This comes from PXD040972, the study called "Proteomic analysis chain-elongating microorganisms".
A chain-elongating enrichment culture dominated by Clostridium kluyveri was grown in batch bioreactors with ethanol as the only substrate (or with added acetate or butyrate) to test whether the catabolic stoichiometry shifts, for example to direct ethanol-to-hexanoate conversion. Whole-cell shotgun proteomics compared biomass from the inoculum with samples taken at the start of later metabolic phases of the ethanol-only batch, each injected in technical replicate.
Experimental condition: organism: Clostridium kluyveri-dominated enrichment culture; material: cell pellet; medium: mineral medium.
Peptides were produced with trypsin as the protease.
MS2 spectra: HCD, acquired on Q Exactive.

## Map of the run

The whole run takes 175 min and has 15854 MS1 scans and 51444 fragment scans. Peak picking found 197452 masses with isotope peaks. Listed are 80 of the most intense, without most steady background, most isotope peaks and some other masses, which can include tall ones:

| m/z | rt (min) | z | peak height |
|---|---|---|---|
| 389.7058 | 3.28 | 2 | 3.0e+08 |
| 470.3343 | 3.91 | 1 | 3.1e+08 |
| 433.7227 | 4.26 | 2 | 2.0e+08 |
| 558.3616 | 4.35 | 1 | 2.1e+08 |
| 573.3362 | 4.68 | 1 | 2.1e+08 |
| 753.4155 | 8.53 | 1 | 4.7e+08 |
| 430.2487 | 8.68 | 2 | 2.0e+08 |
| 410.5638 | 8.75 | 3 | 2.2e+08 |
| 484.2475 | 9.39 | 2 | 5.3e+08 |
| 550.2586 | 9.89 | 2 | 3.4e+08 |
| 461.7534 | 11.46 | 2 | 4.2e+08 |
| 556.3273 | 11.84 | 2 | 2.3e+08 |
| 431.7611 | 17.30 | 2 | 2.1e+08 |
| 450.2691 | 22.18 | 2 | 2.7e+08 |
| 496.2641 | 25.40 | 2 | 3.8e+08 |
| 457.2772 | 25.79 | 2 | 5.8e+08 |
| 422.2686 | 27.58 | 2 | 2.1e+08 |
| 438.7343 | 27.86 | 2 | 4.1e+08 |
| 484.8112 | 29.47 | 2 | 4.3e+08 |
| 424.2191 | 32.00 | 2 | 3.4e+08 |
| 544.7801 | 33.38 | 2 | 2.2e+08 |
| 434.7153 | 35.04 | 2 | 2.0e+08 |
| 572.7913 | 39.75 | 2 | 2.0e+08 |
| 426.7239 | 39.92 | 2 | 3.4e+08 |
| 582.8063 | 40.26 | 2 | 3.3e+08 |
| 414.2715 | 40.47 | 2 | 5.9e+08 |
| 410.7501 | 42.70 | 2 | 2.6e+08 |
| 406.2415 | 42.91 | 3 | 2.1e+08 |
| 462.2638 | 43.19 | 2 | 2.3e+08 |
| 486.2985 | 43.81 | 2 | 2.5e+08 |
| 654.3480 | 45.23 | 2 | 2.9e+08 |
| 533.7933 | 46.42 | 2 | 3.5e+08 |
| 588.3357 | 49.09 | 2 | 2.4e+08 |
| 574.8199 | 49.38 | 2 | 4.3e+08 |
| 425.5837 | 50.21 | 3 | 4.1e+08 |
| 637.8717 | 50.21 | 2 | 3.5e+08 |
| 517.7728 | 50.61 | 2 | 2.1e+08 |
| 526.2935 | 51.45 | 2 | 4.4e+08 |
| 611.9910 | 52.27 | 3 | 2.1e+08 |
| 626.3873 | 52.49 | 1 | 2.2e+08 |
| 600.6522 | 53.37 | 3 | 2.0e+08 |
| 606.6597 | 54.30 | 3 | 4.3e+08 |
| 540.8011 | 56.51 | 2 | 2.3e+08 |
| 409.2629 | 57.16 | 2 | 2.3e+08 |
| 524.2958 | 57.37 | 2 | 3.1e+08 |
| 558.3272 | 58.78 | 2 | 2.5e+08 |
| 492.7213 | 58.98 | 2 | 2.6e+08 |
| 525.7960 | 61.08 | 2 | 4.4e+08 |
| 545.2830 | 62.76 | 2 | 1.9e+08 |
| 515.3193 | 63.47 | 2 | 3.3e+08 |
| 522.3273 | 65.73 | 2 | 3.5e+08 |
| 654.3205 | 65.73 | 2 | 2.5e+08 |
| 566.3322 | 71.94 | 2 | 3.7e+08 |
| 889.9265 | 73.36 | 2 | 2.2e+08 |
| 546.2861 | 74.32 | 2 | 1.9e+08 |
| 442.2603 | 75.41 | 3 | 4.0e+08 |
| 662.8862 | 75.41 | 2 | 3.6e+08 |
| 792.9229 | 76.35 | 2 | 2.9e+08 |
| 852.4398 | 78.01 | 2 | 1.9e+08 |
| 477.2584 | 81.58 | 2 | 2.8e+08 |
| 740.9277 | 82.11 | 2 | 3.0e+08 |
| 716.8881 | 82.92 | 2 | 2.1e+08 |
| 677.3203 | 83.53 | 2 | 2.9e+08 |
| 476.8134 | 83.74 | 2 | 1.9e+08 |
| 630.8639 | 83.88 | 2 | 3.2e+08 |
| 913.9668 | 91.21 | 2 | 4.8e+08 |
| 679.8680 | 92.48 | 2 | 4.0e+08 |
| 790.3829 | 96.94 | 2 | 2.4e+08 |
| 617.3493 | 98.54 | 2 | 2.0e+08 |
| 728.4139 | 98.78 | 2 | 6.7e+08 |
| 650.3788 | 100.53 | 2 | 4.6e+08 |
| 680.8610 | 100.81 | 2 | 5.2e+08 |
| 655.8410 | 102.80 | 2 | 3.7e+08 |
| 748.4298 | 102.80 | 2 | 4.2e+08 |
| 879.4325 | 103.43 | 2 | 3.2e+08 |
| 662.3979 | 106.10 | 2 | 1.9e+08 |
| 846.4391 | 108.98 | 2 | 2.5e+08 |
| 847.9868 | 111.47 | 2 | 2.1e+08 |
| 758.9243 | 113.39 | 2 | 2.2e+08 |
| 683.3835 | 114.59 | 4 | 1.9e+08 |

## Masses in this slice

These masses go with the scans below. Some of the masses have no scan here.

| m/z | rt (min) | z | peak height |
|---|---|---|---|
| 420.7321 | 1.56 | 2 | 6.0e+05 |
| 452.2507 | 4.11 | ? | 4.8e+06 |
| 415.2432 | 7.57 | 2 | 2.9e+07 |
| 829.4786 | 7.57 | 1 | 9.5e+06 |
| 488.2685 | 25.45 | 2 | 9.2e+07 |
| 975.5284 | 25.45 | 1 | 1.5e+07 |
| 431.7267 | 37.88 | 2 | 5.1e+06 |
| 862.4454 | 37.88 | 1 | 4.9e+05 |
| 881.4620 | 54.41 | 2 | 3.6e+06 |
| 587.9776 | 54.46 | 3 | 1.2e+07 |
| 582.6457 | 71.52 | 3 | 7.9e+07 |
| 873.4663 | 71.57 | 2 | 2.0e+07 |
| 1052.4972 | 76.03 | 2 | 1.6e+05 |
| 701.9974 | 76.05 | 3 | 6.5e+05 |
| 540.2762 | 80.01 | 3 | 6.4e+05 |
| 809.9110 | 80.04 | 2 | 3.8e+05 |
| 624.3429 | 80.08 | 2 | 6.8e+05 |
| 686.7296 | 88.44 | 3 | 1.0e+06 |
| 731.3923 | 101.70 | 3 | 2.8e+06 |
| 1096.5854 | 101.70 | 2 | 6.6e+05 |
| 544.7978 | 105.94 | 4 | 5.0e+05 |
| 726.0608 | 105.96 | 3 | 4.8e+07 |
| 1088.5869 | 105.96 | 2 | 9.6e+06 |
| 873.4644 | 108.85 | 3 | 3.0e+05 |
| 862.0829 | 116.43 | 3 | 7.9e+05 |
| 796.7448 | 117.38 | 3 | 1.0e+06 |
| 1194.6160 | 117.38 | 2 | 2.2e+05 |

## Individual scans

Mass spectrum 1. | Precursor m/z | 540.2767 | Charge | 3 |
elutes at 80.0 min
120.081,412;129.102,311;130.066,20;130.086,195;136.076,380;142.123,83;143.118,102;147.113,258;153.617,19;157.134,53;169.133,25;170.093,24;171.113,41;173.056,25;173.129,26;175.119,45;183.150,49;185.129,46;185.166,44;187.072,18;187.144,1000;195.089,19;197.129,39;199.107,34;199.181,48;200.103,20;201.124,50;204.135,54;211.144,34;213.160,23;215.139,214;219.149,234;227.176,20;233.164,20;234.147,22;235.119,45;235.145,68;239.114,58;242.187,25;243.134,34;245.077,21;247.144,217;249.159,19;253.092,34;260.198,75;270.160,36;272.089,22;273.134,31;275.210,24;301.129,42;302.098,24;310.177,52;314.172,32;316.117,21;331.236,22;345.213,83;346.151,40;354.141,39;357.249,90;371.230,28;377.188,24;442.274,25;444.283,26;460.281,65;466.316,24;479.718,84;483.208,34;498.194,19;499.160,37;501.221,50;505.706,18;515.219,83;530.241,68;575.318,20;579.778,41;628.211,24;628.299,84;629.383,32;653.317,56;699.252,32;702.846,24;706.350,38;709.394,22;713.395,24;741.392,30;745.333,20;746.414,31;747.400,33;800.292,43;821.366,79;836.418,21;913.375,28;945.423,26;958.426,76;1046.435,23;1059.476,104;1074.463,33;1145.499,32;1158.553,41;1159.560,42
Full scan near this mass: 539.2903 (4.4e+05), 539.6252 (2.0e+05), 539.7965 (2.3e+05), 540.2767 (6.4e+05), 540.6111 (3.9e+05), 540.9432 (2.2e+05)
Peak labels:
147.113 → y1 +K
260.198 → y2 +L
331.236 → y3 +A
460.281 → y4 +E
706.350 → y6 +MD
821.366 → y7 +D
958.426 → y8 +H
479.718 → y8 2+
1059.476 → y9 +T
530.241 → y9 2+
1158.553 → y10 +V
579.778 → y10 2+
653.317 → y11 2+ +F
702.846 → y12 2+ +V
215.139 → b2 +TI
1159.560 → b10
129.102 → y1-H2O
130.086 → y1-NH3
242.187 → y2-H2O
442.274 → y4-H2O
197.129 → b2-H2O
187.144 → a2
157.134 → int. AL-CO
173.129 → int. VT-CO
185.129 → int. AL
185.166 → int. IV-CO
201.124 → int. VT
213.160 → int. IV
219.149 → int. VF-CO
239.114 → int. TH
245.077 → int. DE
247.144 → int. VF
253.092 → int. HD
314.172 → int. EAL
316.117 → int. DEA
354.141 → int. THD
499.160 → int. HDMD
120.081 → imm. F
Peptide: TIVFVTHDMDEALK (firm)

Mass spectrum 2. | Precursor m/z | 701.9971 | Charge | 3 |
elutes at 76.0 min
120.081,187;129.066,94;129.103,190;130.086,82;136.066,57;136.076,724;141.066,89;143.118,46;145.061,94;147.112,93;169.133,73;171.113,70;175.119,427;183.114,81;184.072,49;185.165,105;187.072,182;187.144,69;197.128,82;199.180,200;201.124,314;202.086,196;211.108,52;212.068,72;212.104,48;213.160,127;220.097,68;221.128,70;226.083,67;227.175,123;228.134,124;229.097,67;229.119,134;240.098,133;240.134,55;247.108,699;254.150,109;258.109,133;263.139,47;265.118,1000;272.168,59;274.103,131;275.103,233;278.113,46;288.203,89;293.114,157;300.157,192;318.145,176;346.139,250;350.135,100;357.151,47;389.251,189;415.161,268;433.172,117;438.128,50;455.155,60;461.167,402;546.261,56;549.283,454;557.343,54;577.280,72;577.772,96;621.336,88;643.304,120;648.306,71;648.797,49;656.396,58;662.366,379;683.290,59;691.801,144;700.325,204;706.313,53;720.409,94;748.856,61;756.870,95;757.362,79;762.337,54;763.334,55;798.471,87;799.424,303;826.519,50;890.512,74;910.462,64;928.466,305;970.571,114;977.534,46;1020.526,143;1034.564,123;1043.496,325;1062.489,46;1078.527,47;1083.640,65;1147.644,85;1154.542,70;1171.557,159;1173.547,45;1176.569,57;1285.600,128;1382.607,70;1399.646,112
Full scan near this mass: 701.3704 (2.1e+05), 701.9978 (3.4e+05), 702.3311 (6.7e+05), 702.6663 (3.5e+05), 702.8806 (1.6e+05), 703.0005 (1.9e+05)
Peak labels:
175.119 → y1 +R
288.203 → y2 +I
389.251 → y3 +T
549.283 → y4 +C[Carbamidomethyl]
662.366 → y5 +L
799.424 → y6 +H
928.466 → y7 +E
1043.496 → y8 +D
1171.557 → y9 +Q
1285.600 → y10 +N
643.304 → y10 2+
1399.646 → y11 +N
700.325 → y11 2+
756.870 → y12 2+ +I
293.114 → b2 +EY
910.462 → y7-H2O
577.280 → y9-H2O 2+
577.772 → y9-NH3 2+
1382.607 → y11-NH3
275.103 → b2-H2O
346.139 → b3-H2O
461.167 → b4-H2O
265.118 → a2
187.072 → int. AD
199.180 → int. II-CO
201.124 → int. DI-CO
227.175 → int. II
228.134 → int. IN
229.119 → int. DI
300.157 → int. ADI
350.135 → int. YAD
357.151 → int. NNQ
136.076 → imm. Y
Peptide: EYADIINNQDEHLC[Carbamidomethyl]TIR (firm)

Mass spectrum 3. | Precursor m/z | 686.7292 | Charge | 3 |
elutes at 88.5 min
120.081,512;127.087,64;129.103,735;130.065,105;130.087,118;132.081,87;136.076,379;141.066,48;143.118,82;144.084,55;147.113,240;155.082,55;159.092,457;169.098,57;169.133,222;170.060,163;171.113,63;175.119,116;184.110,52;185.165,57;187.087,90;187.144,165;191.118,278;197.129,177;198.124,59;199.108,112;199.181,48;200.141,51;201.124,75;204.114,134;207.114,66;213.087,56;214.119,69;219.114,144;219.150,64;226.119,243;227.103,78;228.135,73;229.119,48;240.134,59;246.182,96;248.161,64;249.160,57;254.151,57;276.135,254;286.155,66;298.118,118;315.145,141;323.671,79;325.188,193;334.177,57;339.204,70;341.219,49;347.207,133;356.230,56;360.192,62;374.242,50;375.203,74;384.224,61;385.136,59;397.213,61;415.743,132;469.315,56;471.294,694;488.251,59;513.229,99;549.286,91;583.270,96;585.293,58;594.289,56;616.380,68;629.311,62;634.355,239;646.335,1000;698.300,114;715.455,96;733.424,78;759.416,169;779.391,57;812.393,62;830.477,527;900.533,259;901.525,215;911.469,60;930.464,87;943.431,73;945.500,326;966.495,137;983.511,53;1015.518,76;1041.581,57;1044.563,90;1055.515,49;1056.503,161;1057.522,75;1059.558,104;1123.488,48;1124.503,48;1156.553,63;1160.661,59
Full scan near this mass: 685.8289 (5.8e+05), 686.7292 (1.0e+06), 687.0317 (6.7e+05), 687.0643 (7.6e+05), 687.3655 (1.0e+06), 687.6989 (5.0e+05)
Peak labels:
147.113 → y1 +K
246.182 → y2 +V
374.242 → y3 +Q
471.294 → y4 +P
634.355 → y5 +Y
733.424 → y6 +V
830.477 → y7 +P
415.743 → y7 2+
901.525 → y8 +A
356.230 → b3 +KNI
469.315 → b4 +I
616.380 → b5 +F
715.455 → b6 +V
900.533 → b9 +AGG
129.103 → y1-H2O
130.087 → y1-NH3
1041.581 → y10-H2O
226.119 → b2-NH3
339.204 → b3-NH3
214.119 → int. GGV
228.135 → int. VAG
325.188 → int. PQV
341.219 → int. NII
360.192 → int. PVY
375.203 → int. FVAG
488.251 → int. VYPQ
120.081 → imm. F
136.076 → imm. Y
Peptide: KNIIFVAGGVGTAPVYPQVK (firm)

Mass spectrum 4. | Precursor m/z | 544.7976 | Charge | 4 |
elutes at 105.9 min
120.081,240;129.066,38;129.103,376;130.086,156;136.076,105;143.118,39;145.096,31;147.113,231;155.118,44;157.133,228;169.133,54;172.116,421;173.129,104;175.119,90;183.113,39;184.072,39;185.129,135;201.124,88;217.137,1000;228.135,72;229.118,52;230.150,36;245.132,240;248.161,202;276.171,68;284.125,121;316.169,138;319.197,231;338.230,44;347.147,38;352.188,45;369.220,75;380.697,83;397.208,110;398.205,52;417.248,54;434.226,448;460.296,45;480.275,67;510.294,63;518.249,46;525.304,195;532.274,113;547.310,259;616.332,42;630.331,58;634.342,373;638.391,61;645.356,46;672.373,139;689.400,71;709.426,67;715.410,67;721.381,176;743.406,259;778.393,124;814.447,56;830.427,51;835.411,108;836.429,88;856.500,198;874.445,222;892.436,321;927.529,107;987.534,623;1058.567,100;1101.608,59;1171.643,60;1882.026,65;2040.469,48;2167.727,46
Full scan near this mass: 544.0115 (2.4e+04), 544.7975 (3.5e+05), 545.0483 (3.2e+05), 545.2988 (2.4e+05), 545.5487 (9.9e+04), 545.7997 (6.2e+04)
Peak labels:
147.113 → y1 +K
248.161 → y2 +T
319.197 → y3 +A
434.226 → y4 +D
547.310 → y5 +I
634.342 → y6 +S
778.393 → y8 +GS
835.411 → y9 +G
892.436 → y10 +G
245.132 → b2 +MI
316.169 → b3 +A
874.445 → b8
987.534 → b9 +L
1171.643 → b11 +IA
129.103 → y1-H2O
130.086 → y1-NH3
230.150 → y2-H2O
616.332 → y6-H2O
352.188 → y7-H2O 2+
380.697 → y8-H2O 2+
217.137 → a2
157.133 → int. IA-CO
173.129 → int. SI-CO
183.113 → int. SI-H2O
185.129 → int. IA
201.124 → int. SI
228.135 → int. LGG
229.118 → int. ID
276.171 → int. FK
284.125 → int. PDA
397.208 → int. PDAL
510.294 → int. PDALI
120.081 → imm. F
Peptide: MIAFKPDALIALGGGSSIDATK (firm)

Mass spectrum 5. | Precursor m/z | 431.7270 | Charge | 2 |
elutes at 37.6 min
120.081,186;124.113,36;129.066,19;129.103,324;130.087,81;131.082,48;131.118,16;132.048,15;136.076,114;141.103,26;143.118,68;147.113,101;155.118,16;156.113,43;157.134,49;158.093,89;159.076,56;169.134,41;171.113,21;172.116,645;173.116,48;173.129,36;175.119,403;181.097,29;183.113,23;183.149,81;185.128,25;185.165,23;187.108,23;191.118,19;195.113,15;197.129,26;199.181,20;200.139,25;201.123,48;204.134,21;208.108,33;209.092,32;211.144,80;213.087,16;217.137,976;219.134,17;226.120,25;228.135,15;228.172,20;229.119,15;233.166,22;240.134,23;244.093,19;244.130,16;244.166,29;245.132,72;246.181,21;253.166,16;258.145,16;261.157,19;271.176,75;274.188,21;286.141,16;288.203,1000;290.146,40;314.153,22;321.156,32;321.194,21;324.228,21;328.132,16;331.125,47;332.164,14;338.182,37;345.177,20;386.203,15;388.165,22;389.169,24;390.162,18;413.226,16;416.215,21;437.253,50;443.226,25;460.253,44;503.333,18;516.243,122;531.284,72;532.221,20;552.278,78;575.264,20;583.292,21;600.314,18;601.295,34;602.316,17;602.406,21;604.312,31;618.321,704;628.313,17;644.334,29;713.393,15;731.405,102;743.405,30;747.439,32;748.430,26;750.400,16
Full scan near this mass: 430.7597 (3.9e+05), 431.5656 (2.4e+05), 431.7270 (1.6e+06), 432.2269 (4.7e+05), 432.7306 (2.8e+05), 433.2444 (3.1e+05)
Peak labels:
175.119 → y1 +R
288.203 → y2 +L
460.253 → y4 +GD
531.284 → y5 +A
618.321 → y6 +S
731.405 → y7 +I
245.132 → b2 +MI
332.164 → b3 +S
158.093 → y1-NH3
271.176 → y2-NH3
386.203 → y3-NH3
443.226 → y4-NH3
600.314 → y6-H2O
601.295 → y6-NH3
713.393 → y7-H2O
314.153 → b3-H2O
217.137 → a2
129.066 → int. AG
131.082 → int. SA-CO
159.076 → int. SA
173.129 → int. IS-CO
183.113 → int. IS-H2O
201.123 → int. IS
229.119 → int. DL
244.093 → int. AGD
286.141 → int. GDL
331.125 → int. SAGD
Peptide: MISAGDLR (firm)

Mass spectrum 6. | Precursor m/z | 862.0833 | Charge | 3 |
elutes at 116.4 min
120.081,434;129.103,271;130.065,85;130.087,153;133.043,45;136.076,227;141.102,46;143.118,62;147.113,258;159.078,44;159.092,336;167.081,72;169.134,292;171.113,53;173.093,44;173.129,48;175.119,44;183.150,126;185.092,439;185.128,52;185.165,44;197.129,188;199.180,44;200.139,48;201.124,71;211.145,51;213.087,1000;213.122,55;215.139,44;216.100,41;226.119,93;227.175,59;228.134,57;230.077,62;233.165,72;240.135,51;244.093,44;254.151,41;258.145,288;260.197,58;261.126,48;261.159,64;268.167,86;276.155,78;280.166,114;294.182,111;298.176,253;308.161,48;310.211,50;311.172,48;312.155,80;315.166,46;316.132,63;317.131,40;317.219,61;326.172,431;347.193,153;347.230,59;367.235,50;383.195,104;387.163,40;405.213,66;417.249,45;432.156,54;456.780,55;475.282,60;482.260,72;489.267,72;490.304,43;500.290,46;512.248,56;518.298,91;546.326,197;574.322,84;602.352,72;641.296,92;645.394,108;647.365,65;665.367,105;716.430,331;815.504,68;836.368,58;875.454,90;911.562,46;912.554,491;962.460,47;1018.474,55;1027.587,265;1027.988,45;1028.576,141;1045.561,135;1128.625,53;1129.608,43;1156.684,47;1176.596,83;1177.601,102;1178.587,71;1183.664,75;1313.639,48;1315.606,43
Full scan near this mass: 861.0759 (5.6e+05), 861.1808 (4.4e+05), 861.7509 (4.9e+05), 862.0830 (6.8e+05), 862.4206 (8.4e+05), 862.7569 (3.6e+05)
Peak labels:
147.113 → y1 +K
260.197 → y2 +L
347.230 → y3 +S
546.326 → y5 +AQ
645.394 → y6 +V
716.430 → y7 +A
815.504 → y8 +V
912.554 → y9 +P
456.780 → y9 2+
1027.587 → y10 +D
1183.664 → y12 +GV
159.078 → b2 +TG
258.145 → b3 +V
405.213 → b4 +F
518.298 → b5 +I
665.367 → b6 +F
129.103 → y1-H2O
130.087 → y1-NH3
240.135 → b3-H2O
500.290 → b5-H2O
490.304 → a5
268.167 → int. PVA
312.155 → int. VDP
367.235 → int. PVAV
383.195 → int. DPVA
417.249 → int. GVFI
432.156 → int. C[Carbamidomethyl]GVD
120.081 → imm. F
133.043 → imm. C(cam)
Peptide: TGVFIFSDGDSNC[Carbamidomethyl]GVDPVAVAQSLK at M+1 (good); alternatively TGVFIFSDGDSN[Deamidated]C[Carbamidomethyl]GVDPVAVAQSLK (speculative)
A deamidated peptide is hard to tell from a heavier isotope of the unmodified one.

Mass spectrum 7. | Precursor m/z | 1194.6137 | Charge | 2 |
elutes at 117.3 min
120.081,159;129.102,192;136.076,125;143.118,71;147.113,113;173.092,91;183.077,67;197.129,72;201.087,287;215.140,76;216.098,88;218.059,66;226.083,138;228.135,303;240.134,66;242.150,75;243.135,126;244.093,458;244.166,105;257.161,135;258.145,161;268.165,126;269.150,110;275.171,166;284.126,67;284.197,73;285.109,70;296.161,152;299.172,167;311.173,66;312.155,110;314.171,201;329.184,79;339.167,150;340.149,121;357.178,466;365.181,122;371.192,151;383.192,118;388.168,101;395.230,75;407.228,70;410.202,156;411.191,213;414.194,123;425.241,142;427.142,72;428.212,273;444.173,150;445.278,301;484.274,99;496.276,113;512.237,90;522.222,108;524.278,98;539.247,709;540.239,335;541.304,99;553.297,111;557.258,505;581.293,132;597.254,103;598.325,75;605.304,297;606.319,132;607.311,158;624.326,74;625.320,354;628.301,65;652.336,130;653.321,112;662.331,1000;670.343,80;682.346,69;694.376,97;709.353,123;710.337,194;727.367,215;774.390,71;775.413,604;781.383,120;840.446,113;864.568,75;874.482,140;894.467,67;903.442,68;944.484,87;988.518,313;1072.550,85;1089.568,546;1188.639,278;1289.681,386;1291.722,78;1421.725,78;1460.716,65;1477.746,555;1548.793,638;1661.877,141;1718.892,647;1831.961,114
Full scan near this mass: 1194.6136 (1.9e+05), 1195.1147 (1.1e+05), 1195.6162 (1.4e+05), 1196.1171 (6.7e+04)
Peak labels:
147.113 → y1 +K
275.171 → y2 +Q
445.278 → y4 +GI
605.304 → y5 +C[Carbamidomethyl]
662.331 → y6 +G
775.413 → y7 +L
874.482 → y8 +V
988.518 → y9 +N
1089.568 → y10 +T
1188.639 → y11 +V
1289.681 → y12 +T
1477.746 → y14 +GM
1548.793 → y15 +A
1661.877 → y16 +I
1718.892 → y17 +G
1831.961 → y18 +I
201.087 → b2 +EA
314.171 → b3 +L
428.212 → b4 +N
557.258 → b5 +E
670.343 → b6 +I
727.367 → b7 +G
840.446 → b8 +I
129.102 → y1-H2O
257.161 → y2-H2O
258.145 → y2-NH3
1072.550 → y10-NH3
1460.716 → y14-NH3
183.077 → b2-H2O
296.161 → b3-H2O
410.202 → b4-H2O
411.191 → b4-NH3
539.247 → b5-H2O
540.239 → b5-NH3
652.336 → b6-H2O
653.321 → b6-NH3
709.353 → b7-H2O
710.337 → b7-NH3
894.467 → b9-NH3
173.092 → a2
215.140 → int. EI-CO
216.098 → int. TN
218.059 → int. GC[Carbamidomethyl]
226.083 → int. NE-H2O
228.135 → int. LN
242.150 → int. IQ
243.135 → int. EI
244.093 → int. NE
284.197 → int. IGI
299.172 → int. ALN
339.167 → int. LNE-H2O
357.178 → int. LNE
388.168 → int. LGC[Carbamidomethyl]G
Peptide: EALNEIGIAGMTVTNVLGC[Carbamidomethyl]GIQK (firm)

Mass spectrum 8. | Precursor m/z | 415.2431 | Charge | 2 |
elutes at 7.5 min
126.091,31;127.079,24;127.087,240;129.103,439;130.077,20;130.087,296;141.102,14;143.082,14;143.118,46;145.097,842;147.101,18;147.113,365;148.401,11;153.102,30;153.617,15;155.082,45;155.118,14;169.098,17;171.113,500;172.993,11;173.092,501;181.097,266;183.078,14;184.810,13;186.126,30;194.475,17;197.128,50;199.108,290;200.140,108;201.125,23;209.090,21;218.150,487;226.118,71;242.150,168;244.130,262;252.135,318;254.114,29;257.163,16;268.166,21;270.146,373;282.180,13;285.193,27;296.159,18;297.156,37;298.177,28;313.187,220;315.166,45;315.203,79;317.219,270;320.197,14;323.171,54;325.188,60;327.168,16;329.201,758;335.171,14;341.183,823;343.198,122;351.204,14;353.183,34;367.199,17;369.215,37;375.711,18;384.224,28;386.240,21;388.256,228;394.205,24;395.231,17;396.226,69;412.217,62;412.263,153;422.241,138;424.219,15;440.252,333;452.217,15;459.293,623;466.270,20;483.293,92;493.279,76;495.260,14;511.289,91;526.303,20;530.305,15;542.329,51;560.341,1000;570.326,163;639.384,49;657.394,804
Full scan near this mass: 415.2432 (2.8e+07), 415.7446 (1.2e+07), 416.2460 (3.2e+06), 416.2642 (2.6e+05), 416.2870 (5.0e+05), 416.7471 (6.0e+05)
Peak labels:
147.113 → y1 +K
218.150 → y2 +A
317.219 → y3 +V
388.256 → y4 +A
459.293 → y5 +A
560.341 → y6 +T
657.394 → y7 +P
329.201 → y7 2+
173.092 → b2 +AT
270.146 → b3 +P
129.103 → y1-H2O
130.087 → y1-NH3
200.140 → y2-H2O
201.125 → y2-NH3
542.329 → y6-H2O
639.384 → y7-H2O
320.197 → y7-H2O 2+
155.082 → b2-H2O
252.135 → b3-H2O
353.183 → b4-H2O
424.219 → b5-H2O
495.260 → b6-H2O
145.097 → a2
242.150 → a3
143.082 → int. AA
143.118 → int. AV-CO
171.113 → int. AV
181.097 → int. TP-H2O
199.108 → int. TP
226.118 → int. TAA-H2O
244.130 → int. TAA
313.187 → int. AAVA
341.183 → int. PTAA
343.198 → int. TAAV
440.252 → int. PTAAV
511.289 → int. PTAAVA
Peptide: ATPTAAVAK (firm)

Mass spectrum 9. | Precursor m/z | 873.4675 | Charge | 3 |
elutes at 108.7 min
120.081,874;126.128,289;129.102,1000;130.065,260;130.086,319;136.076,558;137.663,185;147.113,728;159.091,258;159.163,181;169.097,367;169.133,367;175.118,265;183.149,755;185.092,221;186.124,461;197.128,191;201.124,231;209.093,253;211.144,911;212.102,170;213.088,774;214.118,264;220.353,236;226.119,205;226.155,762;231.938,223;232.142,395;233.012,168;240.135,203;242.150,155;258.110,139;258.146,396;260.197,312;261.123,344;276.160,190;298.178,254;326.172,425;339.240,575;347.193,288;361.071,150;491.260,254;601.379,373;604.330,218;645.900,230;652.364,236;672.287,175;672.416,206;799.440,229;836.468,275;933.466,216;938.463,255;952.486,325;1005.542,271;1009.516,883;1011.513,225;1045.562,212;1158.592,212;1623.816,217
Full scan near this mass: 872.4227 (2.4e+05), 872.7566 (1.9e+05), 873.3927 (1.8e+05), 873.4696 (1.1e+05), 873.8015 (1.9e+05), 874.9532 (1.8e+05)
Peak labels: nothing assigned
Peptide: no reliable match

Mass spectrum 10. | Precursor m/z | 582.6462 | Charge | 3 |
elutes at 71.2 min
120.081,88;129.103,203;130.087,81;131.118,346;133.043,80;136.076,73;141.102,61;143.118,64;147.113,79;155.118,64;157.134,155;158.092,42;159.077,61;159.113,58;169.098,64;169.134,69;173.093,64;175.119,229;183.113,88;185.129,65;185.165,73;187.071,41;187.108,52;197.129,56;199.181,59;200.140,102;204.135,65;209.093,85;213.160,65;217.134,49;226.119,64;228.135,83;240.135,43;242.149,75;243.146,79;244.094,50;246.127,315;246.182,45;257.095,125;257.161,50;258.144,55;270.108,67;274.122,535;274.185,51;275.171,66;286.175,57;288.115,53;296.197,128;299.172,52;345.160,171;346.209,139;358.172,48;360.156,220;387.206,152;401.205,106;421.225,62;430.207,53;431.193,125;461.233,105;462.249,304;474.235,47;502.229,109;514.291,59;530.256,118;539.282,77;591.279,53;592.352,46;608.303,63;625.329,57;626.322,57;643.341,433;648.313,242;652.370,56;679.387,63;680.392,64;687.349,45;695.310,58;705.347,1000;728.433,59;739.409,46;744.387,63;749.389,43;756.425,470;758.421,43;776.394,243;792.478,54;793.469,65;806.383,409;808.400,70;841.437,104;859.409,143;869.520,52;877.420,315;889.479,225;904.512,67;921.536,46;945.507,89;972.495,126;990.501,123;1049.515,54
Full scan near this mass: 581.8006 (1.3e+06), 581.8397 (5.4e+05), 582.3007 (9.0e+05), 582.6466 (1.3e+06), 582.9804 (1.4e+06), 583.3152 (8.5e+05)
Peak labels:
175.119 → y1 +R
274.185 → y2 +V
462.249 → y4 +GM
648.313 → y6 +GE
806.383 → y8 +TG
877.420 → y9 +A
990.501 → y10 +L
243.146 → b2 +NK
358.172 → b3 +D
530.256 → b5 +TA
643.341 → b6 +L
756.425 → b7 +I
158.092 → y1-NH3
257.161 → y2-NH3
859.409 → y9-H2O
430.207 → y9-H2O 2+
972.495 → y10-H2O
226.119 → b2-NH3
625.329 → b6-H2O
626.322 → b6-NH3
728.433 → a7
244.094 → int. GGE
286.175 → int. TAL
401.205 → int. DTAL
Peptide: NKDTALILATGGEGMVR (firm)

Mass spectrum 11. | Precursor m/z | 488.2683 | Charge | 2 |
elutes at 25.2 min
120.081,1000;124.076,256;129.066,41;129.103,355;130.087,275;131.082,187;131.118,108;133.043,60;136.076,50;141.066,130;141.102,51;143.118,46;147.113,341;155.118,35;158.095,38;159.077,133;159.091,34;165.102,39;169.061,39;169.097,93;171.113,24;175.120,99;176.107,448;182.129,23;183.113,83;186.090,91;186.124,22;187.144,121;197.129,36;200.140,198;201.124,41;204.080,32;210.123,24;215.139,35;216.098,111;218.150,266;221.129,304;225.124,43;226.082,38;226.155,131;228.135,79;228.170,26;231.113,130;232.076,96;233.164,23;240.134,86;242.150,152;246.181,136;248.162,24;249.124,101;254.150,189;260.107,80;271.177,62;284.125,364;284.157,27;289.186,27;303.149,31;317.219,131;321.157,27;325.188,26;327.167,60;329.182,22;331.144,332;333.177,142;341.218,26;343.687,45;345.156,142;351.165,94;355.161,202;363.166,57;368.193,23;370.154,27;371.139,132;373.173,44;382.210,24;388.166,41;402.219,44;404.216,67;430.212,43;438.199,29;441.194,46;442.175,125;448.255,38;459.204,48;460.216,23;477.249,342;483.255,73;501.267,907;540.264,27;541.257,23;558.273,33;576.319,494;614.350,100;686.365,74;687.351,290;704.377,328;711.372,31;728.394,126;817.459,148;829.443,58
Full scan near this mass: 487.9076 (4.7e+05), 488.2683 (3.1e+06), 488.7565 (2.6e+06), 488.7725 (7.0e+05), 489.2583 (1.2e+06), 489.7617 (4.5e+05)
Peak labels:
147.113 → y1 +K
246.181 → y2 +V
317.219 → y3 +A
477.249 → y4 +C[Carbamidomethyl]
576.319 → y5 +V
704.377 → y6 +Q
817.459 → y7 +L
159.077 → b2 +GT
129.103 → y1-H2O
130.087 → y1-NH3
228.170 → y2-H2O
687.351 → y6-NH3
141.066 → b2-H2O
254.150 → b3-H2O
382.210 → b4-H2O
131.082 → a2
331.144 → int. VC[Carbamidomethyl]A
341.218 → int. LQV
388.166 → int. QVC[Carbamidomethyl]
430.212 → int. VC[Carbamidomethyl]AV
459.204 → int. QVC[Carbamidomethyl]A
133.043 → imm. C(cam)
Peptide: GTLQVC[Carbamidomethyl]AVK (firm)

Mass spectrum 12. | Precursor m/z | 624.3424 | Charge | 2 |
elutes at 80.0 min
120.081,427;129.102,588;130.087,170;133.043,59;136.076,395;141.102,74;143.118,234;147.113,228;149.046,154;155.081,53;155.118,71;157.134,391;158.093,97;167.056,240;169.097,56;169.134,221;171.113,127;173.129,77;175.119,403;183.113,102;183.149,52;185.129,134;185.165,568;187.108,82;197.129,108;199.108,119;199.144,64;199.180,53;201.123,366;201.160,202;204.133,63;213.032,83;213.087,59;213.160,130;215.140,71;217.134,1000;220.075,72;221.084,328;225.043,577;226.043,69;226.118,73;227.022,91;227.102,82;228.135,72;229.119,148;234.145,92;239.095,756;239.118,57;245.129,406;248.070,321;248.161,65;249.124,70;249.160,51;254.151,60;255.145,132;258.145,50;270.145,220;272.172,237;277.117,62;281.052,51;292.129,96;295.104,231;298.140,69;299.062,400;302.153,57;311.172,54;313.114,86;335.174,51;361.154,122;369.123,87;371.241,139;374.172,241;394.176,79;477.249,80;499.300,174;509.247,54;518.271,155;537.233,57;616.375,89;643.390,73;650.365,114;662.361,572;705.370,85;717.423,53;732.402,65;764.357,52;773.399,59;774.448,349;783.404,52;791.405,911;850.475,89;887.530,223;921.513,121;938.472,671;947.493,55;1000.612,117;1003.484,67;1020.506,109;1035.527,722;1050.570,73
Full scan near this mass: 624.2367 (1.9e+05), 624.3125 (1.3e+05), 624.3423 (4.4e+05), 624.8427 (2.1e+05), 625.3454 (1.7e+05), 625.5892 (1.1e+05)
Peak labels:
175.119 → y1 +R
616.375 → y6
717.423 → y7 +T
774.448 → y8 +G
887.530 → y9 +L
1000.612 → y10 +L
248.070 → b2 +SC[Carbamidomethyl]
361.154 → b3 +L
158.093 → y1-NH3
220.075 → a2
133.043 → imm. C(cam)
Peptide: SC[Carbamidomethyl]LLGTGLSAIR (good)

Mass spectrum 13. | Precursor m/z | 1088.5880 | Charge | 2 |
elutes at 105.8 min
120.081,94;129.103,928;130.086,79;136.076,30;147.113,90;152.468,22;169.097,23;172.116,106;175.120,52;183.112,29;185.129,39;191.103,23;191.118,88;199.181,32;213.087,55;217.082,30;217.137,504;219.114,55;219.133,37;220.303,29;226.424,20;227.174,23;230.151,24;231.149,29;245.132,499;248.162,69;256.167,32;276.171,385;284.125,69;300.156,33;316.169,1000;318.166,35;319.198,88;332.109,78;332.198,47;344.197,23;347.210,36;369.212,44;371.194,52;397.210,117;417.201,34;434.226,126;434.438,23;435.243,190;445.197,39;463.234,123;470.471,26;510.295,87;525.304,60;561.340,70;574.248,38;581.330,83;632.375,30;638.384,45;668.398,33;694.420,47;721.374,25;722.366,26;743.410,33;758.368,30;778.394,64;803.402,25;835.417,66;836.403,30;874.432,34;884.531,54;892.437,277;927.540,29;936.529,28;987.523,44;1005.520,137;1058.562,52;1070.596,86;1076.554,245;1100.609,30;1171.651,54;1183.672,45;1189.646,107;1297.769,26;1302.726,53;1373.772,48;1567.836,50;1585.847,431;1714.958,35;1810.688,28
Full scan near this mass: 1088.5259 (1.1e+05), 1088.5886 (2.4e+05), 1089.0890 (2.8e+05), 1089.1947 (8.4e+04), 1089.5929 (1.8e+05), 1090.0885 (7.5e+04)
Same neutral mass as scan 4, in a different charge state and at about the same time. Recurring here: scan 4's b11, y1, y2, y3, y4, y8, y9 and y10.
Peak labels:
147.113 → y1 +K
248.162 → y2 +T
319.198 → y3 +A
434.226 → y4 +D
721.374 → y7 +SSI
778.394 → y8 +G
835.417 → y9 +G
892.437 → y10 +G
1005.520 → y11 +L
1076.554 → y12 +A
1189.646 → y13 +I
1302.726 → y14 +L
1373.772 → y15 +A
1585.847 → y17 +PD
245.132 → b2 +MI
316.169 → b3 +A
463.234 → b4 +F
803.402 → b7 +KPD
987.523 → b9 +AL
1100.609 → b10 +I
1171.651 → b11 +A
129.103 → y1-H2O
130.086 → y1-NH3
230.151 → y2-H2O
417.201 → y4-NH3
1058.562 → y12-H2O
1567.836 → y17-H2O
217.137 → a2
435.243 → a4
185.129 → int. IA
191.118 → int. AF-CO
199.181 → int. LI-CO
213.087 → int. PD
219.114 → int. AF
227.174 → int. LI
276.171 → int. FK
284.125 → int. PDA
300.156 → int. DAL
332.198 → int. IAF
347.210 → int. AFK
397.210 → int. PDAL
510.295 → int. PDALI
581.330 → int. PDALIA
120.081 → imm. F
Peptide: MIAFKPDALIALGGGSSIDATK (firm)

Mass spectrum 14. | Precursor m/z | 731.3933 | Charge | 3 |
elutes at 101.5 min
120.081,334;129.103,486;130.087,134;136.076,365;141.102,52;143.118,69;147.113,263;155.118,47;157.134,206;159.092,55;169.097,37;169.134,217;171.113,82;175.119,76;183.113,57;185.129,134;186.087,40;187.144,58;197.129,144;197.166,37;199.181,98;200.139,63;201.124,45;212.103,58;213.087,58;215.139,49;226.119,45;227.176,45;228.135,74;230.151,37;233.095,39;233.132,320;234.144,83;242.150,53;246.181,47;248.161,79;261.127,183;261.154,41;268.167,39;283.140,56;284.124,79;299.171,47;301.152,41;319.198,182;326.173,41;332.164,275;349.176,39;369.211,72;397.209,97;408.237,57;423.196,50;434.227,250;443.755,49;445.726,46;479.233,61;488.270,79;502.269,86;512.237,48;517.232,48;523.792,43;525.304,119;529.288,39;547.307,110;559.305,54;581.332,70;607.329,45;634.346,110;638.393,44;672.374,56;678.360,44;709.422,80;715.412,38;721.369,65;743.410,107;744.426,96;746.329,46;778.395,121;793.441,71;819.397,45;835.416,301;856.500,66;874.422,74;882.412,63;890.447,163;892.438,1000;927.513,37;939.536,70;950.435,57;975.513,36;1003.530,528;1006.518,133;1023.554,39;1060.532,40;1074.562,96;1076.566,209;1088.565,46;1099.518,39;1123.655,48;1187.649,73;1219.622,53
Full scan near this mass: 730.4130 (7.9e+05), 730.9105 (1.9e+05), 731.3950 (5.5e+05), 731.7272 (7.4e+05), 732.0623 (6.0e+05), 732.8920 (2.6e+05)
Relative to scan 13, this peptide measures about 16.00 Da heavier. Shared peaks include scan 13's y2, y3, y4, y7, y8, y9, y10 and y12. Moved by the same mass: that scan's b2 to 261.127, b3 to 332.164, b4 to 479.233, b9 to 1003.530, b11 to 1187.649.
Peak labels:
147.113 → y1 +K
248.161 → y2 +T
319.198 → y3 +A
434.227 → y4 +D
547.307 → y5 +I
634.346 → y6 +S
721.369 → y7 +S
778.395 → y8 +G
835.416 → y9 +G
892.438 → y10 +G
1076.566 → y12 +AL
261.127 → b2 +M[Oxidation]I
332.164 → b3 +A
479.233 → b4 +F
607.329 → b5 +K
890.447 → b8 +PDA
445.726 → b8 2+
1003.530 → b9 +L
502.269 → b9 2+
1187.649 → b11 +IA
129.103 → y1-H2O
130.087 → y1-NH3
230.151 → y2-H2O
874.422 → y10-H2O
197.129 → b2-CH4SO
268.167 → b3-CH4SO
939.536 → b9-CH4SO
1123.655 → b11-CH4SO
233.132 → a2
143.118 → int. LG-CO
157.134 → int. IA-CO
171.113 → int. LG
183.113 → int. SI-H2O
185.129 → int. IA
199.181 → int. LI-CO
201.124 → int. SI
213.087 → int. PD
227.176 → int. LI
228.135 → int. LGG
242.150 → int. ALG
284.124 → int. PDA
299.171 → int. ALGG
397.209 → int. PDAL
581.332 → int. PDALIA
120.081 → imm. F
Peptide: M[Oxidation]IAFKPDALIALGGGSSIDATK (firm)

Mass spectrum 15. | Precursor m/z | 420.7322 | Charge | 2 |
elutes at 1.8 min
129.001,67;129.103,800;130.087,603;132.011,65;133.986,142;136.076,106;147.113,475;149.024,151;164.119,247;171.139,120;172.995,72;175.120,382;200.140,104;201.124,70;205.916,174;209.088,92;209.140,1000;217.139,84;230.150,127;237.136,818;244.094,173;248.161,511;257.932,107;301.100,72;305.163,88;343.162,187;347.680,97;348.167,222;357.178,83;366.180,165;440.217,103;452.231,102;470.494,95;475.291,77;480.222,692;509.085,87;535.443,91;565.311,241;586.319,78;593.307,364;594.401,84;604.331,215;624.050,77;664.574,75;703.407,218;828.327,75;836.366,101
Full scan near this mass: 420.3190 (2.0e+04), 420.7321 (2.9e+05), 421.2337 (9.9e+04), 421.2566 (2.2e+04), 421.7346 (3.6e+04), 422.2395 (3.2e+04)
Peak labels:
147.113 → y1 +K
248.161 → y2 +T
475.291 → y4 +NI
604.331 → y5 +E
703.407 → y6 +V
237.136 → b2 +HV
366.180 → b3 +E
480.222 → b4 +N
593.307 → b5 +I
347.680 → b6 2+ +T
129.103 → y1-H2O
130.087 → y1-NH3
230.150 → y2-H2O
586.319 → y5-H2O
348.167 → b3-H2O
209.140 → a2
565.311 → a5
244.094 → int. EN
343.162 → int. VEN
357.178 → int. ENI
Peptide: HVENITK (firm)

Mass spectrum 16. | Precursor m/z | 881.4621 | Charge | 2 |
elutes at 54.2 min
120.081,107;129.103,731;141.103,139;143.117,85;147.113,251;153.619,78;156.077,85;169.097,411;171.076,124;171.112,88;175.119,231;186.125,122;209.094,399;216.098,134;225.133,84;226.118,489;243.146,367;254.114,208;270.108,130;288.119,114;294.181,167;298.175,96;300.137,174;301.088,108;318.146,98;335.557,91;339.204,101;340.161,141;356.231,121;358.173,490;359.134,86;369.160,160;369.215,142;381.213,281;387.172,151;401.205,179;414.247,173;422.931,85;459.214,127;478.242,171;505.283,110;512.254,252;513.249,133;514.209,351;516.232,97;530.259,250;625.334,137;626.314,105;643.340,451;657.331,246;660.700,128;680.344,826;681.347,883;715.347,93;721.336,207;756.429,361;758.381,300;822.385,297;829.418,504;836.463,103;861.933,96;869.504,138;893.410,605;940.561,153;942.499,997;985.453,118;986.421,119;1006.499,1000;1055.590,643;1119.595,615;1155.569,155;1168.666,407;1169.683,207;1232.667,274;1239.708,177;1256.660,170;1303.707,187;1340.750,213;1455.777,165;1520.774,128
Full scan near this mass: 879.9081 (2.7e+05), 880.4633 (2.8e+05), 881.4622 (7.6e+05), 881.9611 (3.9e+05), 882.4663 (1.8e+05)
Compared with scan 10, this peptide measures about 15.99 Da heavier. The peaks in common include scan 10's b2, b3, b5, b6, b7 and y1. Moved by the same mass: that scan's y4 to 478.242, y8 to 822.385, y9 to 893.410, y10 to 1006.499.
Peak labels:
175.119 → y1 +R
478.242 → y4 +GM[Oxidation]V
721.336 → y7 +GGE
822.385 → y8 +T
893.410 → y9 +A
1006.499 → y10 +L
1119.595 → y11 +I
1232.667 → y12 +L
1303.707 → y13 +A
243.146 → b2 +NK
358.173 → b3 +D
459.214 → b4 +T
530.259 → b5 +A
643.340 → b6 +L
756.429 → b7 +I
869.504 → b8 +L
940.561 → b9 +A
414.247 → y4-CH4SO
657.331 → y7-CH4SO
758.381 → y8-CH4SO
829.418 → y9-CH4SO
942.499 → y10-CH4SO
1055.590 → y11-CH4SO
1168.666 → y12-CH4SO
1239.708 → y13-CH4SO
1340.750 → y14-CH4SO
1455.777 → y15-CH4SO
225.133 → b2-H2O
226.118 → b2-NH3
340.161 → b3-H2O
512.254 → b5-H2O
625.334 → b6-H2O
626.314 → b6-NH3
216.098 → int. TGG
270.108 → int. DTA-H2O
288.119 → int. DTA
401.205 → int. DTAL
Peptide: NKDTALILATGGEGM[Oxidation]VR (firm)

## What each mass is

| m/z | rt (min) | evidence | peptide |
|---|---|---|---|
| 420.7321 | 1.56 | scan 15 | HVENITK |
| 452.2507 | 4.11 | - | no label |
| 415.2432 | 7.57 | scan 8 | ATPTAAVAK |
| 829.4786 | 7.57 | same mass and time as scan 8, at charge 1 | ATPTAAVAK |
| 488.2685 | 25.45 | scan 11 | GTLQVC[Carbamidomethyl]AVK |
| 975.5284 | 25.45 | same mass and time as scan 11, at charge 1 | GTLQVC[Carbamidomethyl]AVK |
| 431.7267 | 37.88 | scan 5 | MISAGDLR |
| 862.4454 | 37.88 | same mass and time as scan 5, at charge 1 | MISAGDLR |
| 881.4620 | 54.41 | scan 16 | NKDTALILATGGEGM[Oxidation]VR |
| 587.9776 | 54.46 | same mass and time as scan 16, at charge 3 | NKDTALILATGGEGM[Oxidation]VR |
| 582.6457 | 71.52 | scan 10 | NKDTALILATGGEGMVR |
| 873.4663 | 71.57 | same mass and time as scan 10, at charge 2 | NKDTALILATGGEGMVR |
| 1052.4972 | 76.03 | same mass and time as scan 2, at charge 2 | EYADIINNQDEHLC[Carbamidomethyl]TIR |
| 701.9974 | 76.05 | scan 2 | EYADIINNQDEHLC[Carbamidomethyl]TIR |
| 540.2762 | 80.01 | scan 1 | TIVFVTHDMDEALK |
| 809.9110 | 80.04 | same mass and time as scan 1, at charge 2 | TIVFVTHDMDEALK |
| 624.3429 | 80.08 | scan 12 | SC[Carbamidomethyl]LLGTGLSAIR |
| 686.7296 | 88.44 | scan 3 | KNIIFVAGGVGTAPVYPQVK |
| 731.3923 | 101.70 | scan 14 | M[Oxidation]IAFKPDALIALGGGSSIDATK |
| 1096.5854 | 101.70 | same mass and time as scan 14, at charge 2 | M[Oxidation]IAFKPDALIALGGGSSIDATK |
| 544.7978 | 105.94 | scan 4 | MIAFKPDALIALGGGSSIDATK |
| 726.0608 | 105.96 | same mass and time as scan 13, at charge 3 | MIAFKPDALIALGGGSSIDATK |
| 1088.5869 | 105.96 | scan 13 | MIAFKPDALIALGGGSSIDATK |
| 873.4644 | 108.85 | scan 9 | no label |
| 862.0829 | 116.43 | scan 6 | TGVFIFSDGDSNC[Carbamidomethyl]GVDPVAVAQSLK at M+1 |
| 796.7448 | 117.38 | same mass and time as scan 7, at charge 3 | EALNEIGIAGMTVTNVLGC[Carbamidomethyl]GIQK |
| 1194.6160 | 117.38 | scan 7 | EALNEIGIAGMTVTNVLGC[Carbamidomethyl]GIQK |